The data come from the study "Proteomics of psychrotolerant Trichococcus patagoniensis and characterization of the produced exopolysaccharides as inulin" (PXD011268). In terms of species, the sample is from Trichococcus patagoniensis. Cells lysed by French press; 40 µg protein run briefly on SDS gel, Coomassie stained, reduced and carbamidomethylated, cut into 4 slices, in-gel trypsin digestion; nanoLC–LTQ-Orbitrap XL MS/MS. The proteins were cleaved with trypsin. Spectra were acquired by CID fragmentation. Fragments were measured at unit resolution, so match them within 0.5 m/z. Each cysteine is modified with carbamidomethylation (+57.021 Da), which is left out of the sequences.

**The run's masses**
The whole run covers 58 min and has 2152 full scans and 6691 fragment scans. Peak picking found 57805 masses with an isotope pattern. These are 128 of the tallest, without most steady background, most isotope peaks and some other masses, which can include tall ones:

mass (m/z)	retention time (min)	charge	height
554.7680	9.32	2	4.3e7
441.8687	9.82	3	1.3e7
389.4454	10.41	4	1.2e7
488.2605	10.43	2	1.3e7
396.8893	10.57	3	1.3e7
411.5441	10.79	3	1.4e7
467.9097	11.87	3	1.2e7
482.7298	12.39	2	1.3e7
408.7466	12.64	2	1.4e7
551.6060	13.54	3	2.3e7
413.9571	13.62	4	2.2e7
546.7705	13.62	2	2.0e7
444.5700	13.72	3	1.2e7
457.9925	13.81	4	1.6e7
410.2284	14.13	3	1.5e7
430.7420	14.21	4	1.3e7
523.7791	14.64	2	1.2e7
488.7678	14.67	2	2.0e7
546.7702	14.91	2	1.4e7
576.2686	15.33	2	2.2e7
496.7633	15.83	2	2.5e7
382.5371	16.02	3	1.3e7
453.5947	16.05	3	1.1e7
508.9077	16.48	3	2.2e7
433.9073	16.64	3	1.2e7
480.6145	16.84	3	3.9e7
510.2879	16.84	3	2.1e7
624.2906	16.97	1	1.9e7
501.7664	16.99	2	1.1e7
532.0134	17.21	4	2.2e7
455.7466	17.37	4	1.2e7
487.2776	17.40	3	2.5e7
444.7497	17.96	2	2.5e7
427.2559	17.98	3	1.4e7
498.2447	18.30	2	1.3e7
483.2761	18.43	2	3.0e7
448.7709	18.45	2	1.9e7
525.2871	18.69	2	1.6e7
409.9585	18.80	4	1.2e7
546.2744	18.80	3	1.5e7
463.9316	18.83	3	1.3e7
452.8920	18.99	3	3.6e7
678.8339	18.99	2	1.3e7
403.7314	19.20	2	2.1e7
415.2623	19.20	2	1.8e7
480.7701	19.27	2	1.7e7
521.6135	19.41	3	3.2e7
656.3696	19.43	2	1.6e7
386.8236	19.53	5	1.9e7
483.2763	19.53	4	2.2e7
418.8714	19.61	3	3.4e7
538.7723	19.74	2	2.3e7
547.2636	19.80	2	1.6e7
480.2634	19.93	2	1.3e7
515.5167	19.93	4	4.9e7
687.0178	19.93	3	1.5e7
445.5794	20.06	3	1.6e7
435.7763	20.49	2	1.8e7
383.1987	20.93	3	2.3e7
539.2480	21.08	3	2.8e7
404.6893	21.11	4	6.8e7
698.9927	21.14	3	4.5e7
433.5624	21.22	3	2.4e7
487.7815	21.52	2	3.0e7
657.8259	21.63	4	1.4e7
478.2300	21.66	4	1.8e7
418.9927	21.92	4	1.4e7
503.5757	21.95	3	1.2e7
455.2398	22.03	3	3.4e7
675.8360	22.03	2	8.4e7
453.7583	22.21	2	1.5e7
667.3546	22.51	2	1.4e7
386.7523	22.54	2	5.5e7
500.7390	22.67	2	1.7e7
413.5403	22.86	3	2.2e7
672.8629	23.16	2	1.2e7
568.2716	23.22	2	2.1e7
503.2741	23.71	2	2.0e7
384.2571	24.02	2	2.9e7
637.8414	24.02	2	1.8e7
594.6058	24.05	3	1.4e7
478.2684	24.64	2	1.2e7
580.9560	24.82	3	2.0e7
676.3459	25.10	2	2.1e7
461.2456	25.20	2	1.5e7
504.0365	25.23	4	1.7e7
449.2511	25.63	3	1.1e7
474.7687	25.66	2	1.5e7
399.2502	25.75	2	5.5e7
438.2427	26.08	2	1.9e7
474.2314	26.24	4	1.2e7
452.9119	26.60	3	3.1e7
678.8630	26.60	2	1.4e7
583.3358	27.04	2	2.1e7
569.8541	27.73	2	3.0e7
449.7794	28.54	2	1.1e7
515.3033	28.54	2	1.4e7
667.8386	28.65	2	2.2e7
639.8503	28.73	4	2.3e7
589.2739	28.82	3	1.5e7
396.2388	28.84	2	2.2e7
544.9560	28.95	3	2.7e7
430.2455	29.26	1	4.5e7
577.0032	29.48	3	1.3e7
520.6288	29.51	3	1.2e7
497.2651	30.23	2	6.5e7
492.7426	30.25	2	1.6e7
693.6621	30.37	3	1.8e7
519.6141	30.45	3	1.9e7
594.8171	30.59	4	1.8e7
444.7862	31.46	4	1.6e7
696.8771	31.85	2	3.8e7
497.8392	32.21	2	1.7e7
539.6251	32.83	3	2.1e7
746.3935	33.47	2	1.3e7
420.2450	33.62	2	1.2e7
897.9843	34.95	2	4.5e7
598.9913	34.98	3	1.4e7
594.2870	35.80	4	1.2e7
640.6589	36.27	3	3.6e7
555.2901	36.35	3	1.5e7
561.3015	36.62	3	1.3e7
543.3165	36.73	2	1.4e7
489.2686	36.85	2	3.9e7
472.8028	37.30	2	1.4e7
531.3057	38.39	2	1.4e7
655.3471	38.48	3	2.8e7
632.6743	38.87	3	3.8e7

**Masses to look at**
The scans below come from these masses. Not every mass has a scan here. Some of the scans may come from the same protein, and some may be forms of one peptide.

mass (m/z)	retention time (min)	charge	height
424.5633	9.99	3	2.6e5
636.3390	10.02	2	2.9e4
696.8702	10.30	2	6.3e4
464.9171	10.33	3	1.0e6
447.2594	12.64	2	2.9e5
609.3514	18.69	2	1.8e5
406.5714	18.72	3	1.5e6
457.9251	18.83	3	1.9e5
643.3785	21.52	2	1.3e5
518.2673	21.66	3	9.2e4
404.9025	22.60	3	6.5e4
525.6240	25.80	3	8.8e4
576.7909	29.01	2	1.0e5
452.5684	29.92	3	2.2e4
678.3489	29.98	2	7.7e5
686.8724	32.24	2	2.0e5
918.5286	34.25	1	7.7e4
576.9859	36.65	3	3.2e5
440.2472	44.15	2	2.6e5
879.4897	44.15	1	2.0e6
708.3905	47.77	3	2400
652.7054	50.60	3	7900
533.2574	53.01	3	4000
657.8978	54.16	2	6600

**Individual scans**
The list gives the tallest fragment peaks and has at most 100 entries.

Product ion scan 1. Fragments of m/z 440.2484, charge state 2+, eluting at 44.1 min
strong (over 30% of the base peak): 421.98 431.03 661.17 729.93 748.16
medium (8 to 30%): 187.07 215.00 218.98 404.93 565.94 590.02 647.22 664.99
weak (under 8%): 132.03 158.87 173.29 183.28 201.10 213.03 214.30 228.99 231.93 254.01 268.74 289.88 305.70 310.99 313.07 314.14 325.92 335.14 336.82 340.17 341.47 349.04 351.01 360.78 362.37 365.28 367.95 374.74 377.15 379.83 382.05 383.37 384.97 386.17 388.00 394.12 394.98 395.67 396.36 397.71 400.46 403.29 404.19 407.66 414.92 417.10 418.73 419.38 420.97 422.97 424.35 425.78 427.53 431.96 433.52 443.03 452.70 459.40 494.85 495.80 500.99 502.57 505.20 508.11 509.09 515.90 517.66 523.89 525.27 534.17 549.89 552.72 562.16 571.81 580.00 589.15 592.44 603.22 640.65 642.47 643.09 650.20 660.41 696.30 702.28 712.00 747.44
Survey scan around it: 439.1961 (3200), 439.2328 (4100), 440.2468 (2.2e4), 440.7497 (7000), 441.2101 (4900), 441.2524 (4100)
Proposed peptides: {"TLVEFASL": "95%"}
Ions assigned: 132.03 -> y1; 187.07 -> a2; 215.00 -> b2; 218.98 -> y2; 289.88 -> y3; 314.14 -> b3; 431.03 -> parent-H2O++; 443.03 -> b4; 565.94 -> y5; 590.02 -> b5; 643.09 -> b6-H2O; 647.22 -> y6-H2O; 661.17 -> b6; 664.99 -> y6; 748.16 -> b7

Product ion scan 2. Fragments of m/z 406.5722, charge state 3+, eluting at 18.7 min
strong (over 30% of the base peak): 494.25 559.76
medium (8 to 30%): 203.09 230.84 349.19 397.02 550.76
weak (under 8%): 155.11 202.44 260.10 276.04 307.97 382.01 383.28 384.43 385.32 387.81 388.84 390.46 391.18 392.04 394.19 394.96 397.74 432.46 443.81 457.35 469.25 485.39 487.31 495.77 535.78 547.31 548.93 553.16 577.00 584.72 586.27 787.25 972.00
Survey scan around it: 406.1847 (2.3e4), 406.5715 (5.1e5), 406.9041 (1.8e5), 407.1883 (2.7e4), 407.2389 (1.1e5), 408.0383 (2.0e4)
Proposed peptides: {"VMTVGDKQLVK": "99%"}
Ions assigned: 203.09 -> a2; 230.84 -> b2; 394.19 -> y7++; 443.81 -> y8++; 494.25 -> y9++; 550.76 -> y10-H2O++; 559.76 -> y10++; 787.25 -> y7

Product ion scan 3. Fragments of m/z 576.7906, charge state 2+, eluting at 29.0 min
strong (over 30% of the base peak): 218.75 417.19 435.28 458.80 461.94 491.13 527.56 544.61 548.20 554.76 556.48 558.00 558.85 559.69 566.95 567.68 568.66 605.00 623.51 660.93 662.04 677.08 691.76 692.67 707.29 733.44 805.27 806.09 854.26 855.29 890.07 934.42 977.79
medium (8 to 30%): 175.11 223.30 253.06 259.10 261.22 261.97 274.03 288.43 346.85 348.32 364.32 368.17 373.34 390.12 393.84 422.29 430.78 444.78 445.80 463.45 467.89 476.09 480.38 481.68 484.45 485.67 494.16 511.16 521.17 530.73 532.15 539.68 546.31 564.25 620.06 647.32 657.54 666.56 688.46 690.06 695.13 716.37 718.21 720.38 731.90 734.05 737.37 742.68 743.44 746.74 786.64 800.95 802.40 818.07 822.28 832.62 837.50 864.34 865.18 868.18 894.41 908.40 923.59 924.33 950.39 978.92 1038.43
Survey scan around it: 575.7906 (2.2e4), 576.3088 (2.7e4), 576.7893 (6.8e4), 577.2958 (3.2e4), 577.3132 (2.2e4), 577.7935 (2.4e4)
Proposed peptides: {"AFEQELM[Oxidation]IR": "99%"}
Ions assigned: 175.11 -> y1; 417.19 -> y3-H2O; 435.28 -> y3; 476.09 -> b4; 548.20 -> y4; 567.68 -> parent-H2O++; 605.00 -> b5; 677.08 -> y5; 718.21 -> b6; 805.27 -> y6; 865.18 -> b7; 934.42 -> y7

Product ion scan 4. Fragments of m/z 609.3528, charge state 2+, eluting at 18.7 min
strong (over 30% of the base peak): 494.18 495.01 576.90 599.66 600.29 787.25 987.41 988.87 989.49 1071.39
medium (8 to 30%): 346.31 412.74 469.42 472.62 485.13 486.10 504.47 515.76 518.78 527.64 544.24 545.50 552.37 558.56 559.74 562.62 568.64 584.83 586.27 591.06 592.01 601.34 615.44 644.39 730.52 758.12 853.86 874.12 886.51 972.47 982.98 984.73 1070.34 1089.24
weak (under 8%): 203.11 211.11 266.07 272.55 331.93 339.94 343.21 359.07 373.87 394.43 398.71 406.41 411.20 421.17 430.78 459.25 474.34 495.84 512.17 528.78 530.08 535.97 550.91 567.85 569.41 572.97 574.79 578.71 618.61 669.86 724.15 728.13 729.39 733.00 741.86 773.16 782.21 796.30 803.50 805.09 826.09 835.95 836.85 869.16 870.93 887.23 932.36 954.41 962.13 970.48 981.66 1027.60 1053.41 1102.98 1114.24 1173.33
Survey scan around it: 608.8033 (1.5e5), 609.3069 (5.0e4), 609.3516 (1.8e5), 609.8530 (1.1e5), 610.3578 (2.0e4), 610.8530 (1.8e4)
The same neutral mass as scan 2, in a different charge state and at about the same time. Recurring here: scan 2's y7, y9++ and y10++.
Proposed peptides: {"VMTVGDKQLVK": "99%"}
Ions assigned: 203.11 -> a2; 331.93 -> b3; 359.07 -> y3; 494.18 -> y9++; 559.74 -> y10++; 600.29 -> parent-H2O++; 615.44 -> y5; 730.52 -> y6; 787.25 -> y7; 886.51 -> y8; 954.41 -> b9-H2O; 970.48 -> y9-NH3; 972.47 -> b9; 987.41 -> y9; 1053.41 -> b10-H2O; 1071.39 -> b10

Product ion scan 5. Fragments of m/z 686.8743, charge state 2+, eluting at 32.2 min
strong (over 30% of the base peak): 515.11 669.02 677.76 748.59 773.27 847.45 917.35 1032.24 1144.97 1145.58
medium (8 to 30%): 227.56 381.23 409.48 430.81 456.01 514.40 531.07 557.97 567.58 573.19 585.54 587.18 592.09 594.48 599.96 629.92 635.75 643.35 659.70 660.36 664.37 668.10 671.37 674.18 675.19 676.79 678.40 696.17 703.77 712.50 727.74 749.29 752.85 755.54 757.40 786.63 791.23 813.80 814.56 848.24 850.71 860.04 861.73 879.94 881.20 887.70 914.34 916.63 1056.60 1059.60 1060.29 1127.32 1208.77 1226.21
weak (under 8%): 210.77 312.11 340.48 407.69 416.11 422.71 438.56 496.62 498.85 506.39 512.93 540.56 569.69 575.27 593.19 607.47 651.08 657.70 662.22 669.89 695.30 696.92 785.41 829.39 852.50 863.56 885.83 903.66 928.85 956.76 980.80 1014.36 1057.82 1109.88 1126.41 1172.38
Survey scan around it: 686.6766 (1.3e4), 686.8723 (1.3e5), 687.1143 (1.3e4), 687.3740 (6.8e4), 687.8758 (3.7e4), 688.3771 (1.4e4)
Proposed peptides: {"INLDGSIEDVAVK": "99%"}
Ions assigned: 416.11 -> y4; 430.81 -> y8++; 456.01 -> b4; 531.07 -> y5; 573.19 -> y11++; 599.96 -> b6; 660.36 -> y6; 677.76 -> parent-H2O++; 695.30 -> b7-H2O; 696.17 -> b7-NH3; 773.27 -> y7; 917.35 -> y9; 1014.36 -> y10-H2O; 1032.24 -> y10; 1127.32 -> b11; 1145.58 -> y11

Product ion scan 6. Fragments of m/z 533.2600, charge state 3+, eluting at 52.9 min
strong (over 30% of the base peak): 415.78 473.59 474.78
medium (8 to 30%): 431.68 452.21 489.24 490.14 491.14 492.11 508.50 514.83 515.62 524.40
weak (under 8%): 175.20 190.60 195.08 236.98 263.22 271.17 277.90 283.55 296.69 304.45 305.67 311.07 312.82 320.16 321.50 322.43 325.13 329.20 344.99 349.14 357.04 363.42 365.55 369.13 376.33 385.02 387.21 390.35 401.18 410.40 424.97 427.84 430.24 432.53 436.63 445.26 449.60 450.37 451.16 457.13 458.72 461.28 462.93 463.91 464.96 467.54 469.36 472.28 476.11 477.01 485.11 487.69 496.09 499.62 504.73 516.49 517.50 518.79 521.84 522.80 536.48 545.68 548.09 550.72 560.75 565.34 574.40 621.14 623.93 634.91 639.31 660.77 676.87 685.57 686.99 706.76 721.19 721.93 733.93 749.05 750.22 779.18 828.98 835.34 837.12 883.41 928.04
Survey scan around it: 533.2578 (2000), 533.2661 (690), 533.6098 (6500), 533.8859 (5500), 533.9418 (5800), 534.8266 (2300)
Proposed peptides: {"RFDETNGETILM[Oxidation]R": "75%"}
Ions assigned: 474.78 -> y8++ or b8++

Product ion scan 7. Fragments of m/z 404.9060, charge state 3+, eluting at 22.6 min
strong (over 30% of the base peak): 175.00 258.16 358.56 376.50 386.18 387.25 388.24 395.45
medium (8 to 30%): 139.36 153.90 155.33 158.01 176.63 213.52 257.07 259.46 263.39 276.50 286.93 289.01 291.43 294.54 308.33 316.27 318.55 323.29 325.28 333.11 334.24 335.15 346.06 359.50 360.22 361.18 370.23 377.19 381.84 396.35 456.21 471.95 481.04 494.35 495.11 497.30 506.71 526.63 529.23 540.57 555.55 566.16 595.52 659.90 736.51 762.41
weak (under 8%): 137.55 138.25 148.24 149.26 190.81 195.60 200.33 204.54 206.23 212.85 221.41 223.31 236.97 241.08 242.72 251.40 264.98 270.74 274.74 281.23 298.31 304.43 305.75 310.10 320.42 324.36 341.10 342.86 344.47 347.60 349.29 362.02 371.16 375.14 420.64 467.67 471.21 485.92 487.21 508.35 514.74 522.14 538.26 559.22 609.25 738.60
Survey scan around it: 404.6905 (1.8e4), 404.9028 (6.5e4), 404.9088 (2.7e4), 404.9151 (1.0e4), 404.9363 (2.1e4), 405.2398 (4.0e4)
Proposed peptides: unassigned

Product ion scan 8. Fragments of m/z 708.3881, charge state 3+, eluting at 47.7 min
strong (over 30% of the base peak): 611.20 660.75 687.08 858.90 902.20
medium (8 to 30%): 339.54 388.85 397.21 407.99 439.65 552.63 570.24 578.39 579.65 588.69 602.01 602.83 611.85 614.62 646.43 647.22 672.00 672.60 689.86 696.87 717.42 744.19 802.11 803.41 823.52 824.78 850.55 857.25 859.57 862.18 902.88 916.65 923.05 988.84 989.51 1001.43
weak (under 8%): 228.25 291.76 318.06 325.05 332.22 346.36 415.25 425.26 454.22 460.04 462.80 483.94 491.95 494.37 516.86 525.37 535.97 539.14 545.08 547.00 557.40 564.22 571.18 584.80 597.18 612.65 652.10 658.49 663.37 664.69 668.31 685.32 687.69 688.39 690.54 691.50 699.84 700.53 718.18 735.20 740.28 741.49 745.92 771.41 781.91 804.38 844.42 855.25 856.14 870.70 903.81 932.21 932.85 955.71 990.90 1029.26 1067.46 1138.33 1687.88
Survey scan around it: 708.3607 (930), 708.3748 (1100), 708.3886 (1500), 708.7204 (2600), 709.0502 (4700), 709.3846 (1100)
Proposed peptides: {"GSM[Oxidation]DASEYKHVVLGLIFLK": "99%"}
Ions assigned: 407.99 -> b11+++; 460.04 -> b5-H2O; 547.00 -> b6-H2O; 552.63 -> b10-H2O++; 570.24 -> y10++; 611.20 -> b11++; 660.75 -> b12++; 690.54 -> y6; 691.50 -> y6 iso1; 717.42 -> b13++; 745.92 -> b14++; 802.11 -> b15++; 803.41 -> y7; 804.38 -> y7 iso1; 823.52 -> y14++; 857.25 -> b8; 858.90 -> y15++ or b16++; 902.20 -> y8; 916.65 -> y16++; 988.84 -> b18++; 1001.43 -> y9

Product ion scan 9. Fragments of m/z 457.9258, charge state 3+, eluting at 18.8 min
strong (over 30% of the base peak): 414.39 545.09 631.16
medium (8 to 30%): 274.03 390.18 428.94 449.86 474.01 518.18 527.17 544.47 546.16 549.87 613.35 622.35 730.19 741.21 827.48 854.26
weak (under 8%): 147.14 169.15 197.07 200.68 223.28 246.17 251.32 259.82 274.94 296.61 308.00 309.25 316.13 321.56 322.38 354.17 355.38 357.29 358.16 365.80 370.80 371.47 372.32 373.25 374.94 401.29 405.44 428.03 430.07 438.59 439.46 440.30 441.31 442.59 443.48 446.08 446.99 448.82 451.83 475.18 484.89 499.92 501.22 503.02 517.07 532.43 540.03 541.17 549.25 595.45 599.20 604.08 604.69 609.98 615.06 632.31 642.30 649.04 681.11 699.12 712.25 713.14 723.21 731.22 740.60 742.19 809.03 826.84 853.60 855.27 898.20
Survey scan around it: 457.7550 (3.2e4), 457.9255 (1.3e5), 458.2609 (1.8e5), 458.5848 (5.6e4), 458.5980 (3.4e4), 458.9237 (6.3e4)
Proposed peptides: {"ESRTAPVNATVVK": "99%"}
Ions assigned: 147.14 -> y1; 246.17 -> y2; 316.13 -> y6++; 321.56 -> b6++; 414.39 -> y8++; 449.86 -> y9++; 474.01 -> b4; 475.18 -> b4 iso1; 527.17 -> b5-H2O; 545.09 -> b5; 546.16 -> b5 iso1; 622.35 -> y12++; 631.16 -> y6; 632.31 -> y6 iso1; 730.19 -> y7; 731.22 -> y7 iso1; 741.21 -> b7; 742.19 -> b7 iso1; 827.48 -> y8

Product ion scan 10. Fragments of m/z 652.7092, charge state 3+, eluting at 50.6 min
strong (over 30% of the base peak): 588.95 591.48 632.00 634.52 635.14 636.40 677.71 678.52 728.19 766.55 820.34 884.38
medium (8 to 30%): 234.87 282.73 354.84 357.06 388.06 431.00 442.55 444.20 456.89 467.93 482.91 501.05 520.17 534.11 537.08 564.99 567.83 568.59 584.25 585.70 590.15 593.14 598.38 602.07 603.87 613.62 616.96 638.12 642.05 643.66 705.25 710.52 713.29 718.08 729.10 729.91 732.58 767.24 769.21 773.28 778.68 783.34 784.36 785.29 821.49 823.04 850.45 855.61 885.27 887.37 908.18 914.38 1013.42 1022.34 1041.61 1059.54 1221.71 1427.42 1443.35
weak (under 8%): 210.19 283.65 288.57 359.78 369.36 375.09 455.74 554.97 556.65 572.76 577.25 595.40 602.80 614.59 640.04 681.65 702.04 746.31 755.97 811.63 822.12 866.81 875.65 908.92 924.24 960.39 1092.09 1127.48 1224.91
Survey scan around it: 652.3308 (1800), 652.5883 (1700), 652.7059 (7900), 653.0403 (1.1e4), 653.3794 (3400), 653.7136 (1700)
Proposed peptides: {"STQAITALMNIVPEIAKR": "99%"}
Ions assigned: 388.06 -> b4; 572.76 -> b11++; 584.25 -> b6-H2O or y16-H2O+++; 585.70 -> y10++; 598.38 -> y5-H2O; 677.71 -> y12++; 713.29 -> y6; 728.19 -> y13++; 785.29 -> y14++; 811.63 -> y15-H2O++; 820.34 -> y15++; 875.65 -> y16-H2O++; 884.38 -> y16++; 1127.48 -> b11-NH3

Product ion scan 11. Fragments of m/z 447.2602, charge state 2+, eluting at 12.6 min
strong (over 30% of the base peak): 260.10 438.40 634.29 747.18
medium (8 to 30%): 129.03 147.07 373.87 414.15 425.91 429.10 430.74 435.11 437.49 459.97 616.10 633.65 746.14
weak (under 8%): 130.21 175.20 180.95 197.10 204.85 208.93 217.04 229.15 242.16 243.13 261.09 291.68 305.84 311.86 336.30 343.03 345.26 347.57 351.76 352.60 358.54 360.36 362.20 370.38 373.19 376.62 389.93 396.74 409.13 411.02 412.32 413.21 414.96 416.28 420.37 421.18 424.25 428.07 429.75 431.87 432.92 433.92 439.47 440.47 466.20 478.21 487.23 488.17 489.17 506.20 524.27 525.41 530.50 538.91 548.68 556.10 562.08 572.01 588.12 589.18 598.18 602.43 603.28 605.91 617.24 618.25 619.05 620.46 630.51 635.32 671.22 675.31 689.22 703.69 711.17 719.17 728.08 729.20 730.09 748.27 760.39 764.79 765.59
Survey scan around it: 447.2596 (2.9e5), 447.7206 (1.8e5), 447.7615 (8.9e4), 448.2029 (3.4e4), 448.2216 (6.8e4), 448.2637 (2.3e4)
Proposed peptides: {"FGTKAELK": "80%"}
Ions assigned: 129.03 -> y1-H2O; 147.07 -> y1; 204.85 -> b2; 260.10 -> y2; 305.84 -> b3; 373.87 -> y7++ or b7++; 438.40 -> parent-H2O++; 459.97 -> y4; 588.12 -> y5; 589.18 -> y5 iso1; 616.10 -> b6-H2O; 634.29 -> b6; 635.32 -> b6 iso1; 671.22 -> y6-H2O; 689.22 -> y6; 746.14 -> y7; 747.18 -> b7; 748.27 -> b7 iso1

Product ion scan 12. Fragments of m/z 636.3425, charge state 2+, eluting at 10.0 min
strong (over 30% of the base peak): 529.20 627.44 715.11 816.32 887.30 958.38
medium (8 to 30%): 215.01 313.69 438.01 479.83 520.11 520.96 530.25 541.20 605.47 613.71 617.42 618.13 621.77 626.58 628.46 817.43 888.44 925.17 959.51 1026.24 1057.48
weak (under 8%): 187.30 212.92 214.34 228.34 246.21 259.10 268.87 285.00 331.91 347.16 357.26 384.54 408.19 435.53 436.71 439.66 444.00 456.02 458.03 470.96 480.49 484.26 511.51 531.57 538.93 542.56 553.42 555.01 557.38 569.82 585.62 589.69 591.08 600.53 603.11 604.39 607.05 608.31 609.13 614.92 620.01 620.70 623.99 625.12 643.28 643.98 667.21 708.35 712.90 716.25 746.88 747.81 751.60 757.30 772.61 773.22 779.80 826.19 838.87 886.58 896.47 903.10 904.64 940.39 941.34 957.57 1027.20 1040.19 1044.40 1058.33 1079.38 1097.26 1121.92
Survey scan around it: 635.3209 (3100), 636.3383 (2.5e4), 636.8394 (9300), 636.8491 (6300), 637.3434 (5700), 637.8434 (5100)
Proposed peptides: {"TIVAATSSGHTAR": "99%"}
Ions assigned: 215.01 -> b2; 246.21 -> y2; 347.16 -> y3; 357.26 -> a4; 479.83 -> y10++; 484.26 -> y4; 529.20 -> y11++; 541.20 -> y5; 557.38 -> b6; 627.44 -> parent-H2O++; 715.11 -> y7; 716.25 -> y7 iso1; 816.32 -> y8; 817.43 -> y8 iso1; 887.30 -> y9; 888.44 -> y9 iso1; 940.39 -> y10-H2O; 958.38 -> y10; 959.51 -> y10 iso1; 1057.48 -> y11; 1058.33 -> y11 iso1; 1079.38 -> b12-H2O

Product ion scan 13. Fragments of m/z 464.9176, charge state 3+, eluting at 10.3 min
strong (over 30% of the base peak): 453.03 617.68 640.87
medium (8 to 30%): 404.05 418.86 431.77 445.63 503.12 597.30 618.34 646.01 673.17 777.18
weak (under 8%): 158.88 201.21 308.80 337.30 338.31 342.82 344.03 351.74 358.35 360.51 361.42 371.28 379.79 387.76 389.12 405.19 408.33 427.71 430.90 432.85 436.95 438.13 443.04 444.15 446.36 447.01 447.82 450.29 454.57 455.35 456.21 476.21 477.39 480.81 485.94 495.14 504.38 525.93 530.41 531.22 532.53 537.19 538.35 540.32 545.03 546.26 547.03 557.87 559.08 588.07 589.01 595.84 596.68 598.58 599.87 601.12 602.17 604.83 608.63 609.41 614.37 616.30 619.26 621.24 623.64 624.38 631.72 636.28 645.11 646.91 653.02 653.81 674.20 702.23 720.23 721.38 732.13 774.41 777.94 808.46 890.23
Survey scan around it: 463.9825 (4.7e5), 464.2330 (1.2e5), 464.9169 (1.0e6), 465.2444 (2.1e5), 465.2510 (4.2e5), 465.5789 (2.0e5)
Proposed peptides: {"SAGKTSSTGLVQEK": "99%"}
Ions assigned: 158.88 -> b2; 360.51 -> b8++; 389.12 -> b9++; 404.05 -> y3; 405.19 -> y3 iso1; 445.63 -> b10++; 495.14 -> b11++; 503.12 -> y4; 616.30 -> y5; 617.68 -> y12++; 673.17 -> y6; 674.20 -> y6 iso1; 720.23 -> b8; 721.38 -> b8 iso1; 777.18 -> b9; 890.23 -> b10

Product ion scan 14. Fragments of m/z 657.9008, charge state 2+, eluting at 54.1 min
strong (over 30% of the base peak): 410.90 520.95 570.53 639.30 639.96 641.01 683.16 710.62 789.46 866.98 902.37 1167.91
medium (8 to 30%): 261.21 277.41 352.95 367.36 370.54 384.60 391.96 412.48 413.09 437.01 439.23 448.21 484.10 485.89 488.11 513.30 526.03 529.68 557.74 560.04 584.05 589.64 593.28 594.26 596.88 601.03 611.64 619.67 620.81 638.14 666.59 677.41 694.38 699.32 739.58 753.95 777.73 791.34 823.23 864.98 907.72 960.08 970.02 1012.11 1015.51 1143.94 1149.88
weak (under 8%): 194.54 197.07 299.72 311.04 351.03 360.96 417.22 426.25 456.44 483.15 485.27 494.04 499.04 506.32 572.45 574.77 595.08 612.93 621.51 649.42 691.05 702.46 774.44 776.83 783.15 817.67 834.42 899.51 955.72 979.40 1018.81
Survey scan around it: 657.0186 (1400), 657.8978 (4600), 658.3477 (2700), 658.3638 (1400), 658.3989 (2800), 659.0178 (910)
Proposed peptides: {"LGELIDLISTIK": "98%"}
Ions assigned: 360.96 -> y3; 413.09 -> b4; 448.21 -> y4; 526.03 -> b5; 789.46 -> y7; 902.37 -> y8; 1015.51 -> y9

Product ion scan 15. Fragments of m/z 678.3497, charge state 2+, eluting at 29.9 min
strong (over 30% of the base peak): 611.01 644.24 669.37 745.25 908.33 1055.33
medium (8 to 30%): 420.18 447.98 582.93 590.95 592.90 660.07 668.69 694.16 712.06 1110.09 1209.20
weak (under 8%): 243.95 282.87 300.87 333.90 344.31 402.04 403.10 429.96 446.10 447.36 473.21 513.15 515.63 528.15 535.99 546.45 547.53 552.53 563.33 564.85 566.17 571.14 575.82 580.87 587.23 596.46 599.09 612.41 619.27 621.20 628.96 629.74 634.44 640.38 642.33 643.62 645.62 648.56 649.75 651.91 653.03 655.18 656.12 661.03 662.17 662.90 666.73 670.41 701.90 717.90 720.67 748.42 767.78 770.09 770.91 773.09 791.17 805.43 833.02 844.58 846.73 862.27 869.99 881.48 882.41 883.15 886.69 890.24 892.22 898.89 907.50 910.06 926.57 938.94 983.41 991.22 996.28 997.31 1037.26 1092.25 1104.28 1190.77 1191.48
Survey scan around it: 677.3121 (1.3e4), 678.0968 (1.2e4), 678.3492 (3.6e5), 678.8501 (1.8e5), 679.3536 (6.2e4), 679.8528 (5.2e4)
Proposed peptides: {"GGGEFYTPTSIVK": "99%"}
Ions assigned: 282.87 -> b4-H2O; 300.87 -> b4; 429.96 -> b5-H2O; 446.10 -> y4; 447.98 -> b5; 592.90 -> y10++ or b6-H2O; 611.01 -> b6; 621.20 -> y11++; 644.24 -> y6; 669.37 -> parent-H2O++; 694.16 -> b7-H2O; 712.06 -> b7; 745.25 -> y7; 791.17 -> b8-H2O; 890.24 -> y8-H2O; 892.22 -> b9-H2O; 908.33 -> y8; 997.31 -> b10; 1037.26 -> y9-H2O; 1055.33 -> y9; 1092.25 -> b11-H2O; 1209.20 -> b12

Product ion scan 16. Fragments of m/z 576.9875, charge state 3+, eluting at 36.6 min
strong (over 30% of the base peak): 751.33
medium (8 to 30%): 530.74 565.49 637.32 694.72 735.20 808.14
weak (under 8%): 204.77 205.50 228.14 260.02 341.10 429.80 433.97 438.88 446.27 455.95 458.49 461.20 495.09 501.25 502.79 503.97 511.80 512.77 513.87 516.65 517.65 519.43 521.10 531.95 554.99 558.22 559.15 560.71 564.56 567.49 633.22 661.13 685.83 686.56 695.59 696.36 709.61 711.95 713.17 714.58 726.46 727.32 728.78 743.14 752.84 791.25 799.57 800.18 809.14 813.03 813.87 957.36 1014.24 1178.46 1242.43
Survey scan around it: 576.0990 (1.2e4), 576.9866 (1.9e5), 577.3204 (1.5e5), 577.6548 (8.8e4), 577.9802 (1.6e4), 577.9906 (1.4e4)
Proposed peptides: {"INLDGSIEDVAVKDLK": "99%"}
Ions assigned: 228.14 -> b2; 260.02 -> y2; 438.88 -> b4-NH3; 455.95 -> b4; 565.49 -> y10++; 637.32 -> y12++; 694.72 -> y13++; 735.20 -> b14++; 751.33 -> y14++; 808.14 -> y15++

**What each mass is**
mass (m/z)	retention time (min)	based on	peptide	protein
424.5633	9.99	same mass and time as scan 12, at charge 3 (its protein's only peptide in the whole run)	TIVAATSSGHTAR	Pyruvate kinase (A0A2T5IPF3) (rests on one peptide)
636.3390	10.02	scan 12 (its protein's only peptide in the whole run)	TIVAATSSGHTAR	Pyruvate kinase (A0A2T5IPF3) (rests on one peptide)
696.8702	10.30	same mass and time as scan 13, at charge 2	SAGKTSSTGLVQEK	Cd2+/Zn2+-exporting ATPase (A0A2T5IN32)
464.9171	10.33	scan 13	SAGKTSSTGLVQEK	Cd2+/Zn2+-exporting ATPase (A0A2T5IN32)
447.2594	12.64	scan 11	FGTKAELK (uncertain)	gatB, if the peptide is right
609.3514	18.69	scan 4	VMTVGDKQLVK	Glyceraldehyde-3-phosphate dehydrogenase (A0A2T5IN64)
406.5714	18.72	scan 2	VMTVGDKQLVK	Glyceraldehyde-3-phosphate dehydrogenase (A0A2T5IN64)
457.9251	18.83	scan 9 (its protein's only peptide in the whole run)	ESRTAPVNATVVK	Putative peptidoglycan binding protein (A0A2T5IF40) (rests on one peptide)
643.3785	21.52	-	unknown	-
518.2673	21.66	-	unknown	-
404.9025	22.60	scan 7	unknown	-
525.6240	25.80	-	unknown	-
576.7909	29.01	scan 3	AFEQELM[Oxidation]IR	DNA helicase-2/ATP-dependent DNA helicase PcrA (A0A2T5IHK1)
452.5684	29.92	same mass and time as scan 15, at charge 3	GGGEFYTPTSIVK	site-specific DNA-methyltransferase (adenine-specific) (A0A2T5IL33)
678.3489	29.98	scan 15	GGGEFYTPTSIVK	site-specific DNA-methyltransferase (adenine-specific) (A0A2T5IL33)
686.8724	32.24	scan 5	INLDGSIEDVAVK	Cd2+/Zn2+-exporting ATPase (A0A2T5IN32)
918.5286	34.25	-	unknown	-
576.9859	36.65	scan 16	INLDGSIEDVAVKDLK	Cd2+/Zn2+-exporting ATPase (A0A2T5IN32)
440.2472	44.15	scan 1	TLVEFASL	Glyceraldehyde-3-phosphate dehydrogenase (A0A2T5IN64)
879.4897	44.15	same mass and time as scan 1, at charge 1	TLVEFASL	Glyceraldehyde-3-phosphate dehydrogenase (A0A2T5IN64)
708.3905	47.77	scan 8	GSM[Oxidation]DASEYKHVVLGLIFLK	site-specific DNA-methyltransferase (adenine-specific) (A0A2T5IL33)
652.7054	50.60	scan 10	STQAITALMNIVPEIAKR	Cd2+/Zn2+-exporting ATPase (A0A2T5IN32)
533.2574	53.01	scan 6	RFDETNGETILM[Oxidation]R (uncertain)	gatB, if the peptide is right
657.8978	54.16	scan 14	LGELIDLISTIK	site-specific DNA-methyltransferase (adenine-specific) (A0A2T5IL33)

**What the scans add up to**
- Scans 1, 2 and 4: 2 peptides of Glyceraldehyde-3-phosphate dehydrogenase (C8U37_105161, A0A2T5IN64). These scans cover residues 298-308 and 326-333 of its 333 residues.
- Scans 5, 10, 13 and 16: 4 peptides of Cd2+/Zn2+-exporting ATPase (C8U37_105125, A0A2T5IN32). These scans cover residues 107-140 and 634-647 of its 647 residues.
- Scans 8, 14 and 15: 3 peptides of site-specific DNA-methyltransferase (adenine-specific) (C8U37_10867, A0A2T5IL33). These scans cover residues 23-41, 130-141 and 169-181 of its 507 residues.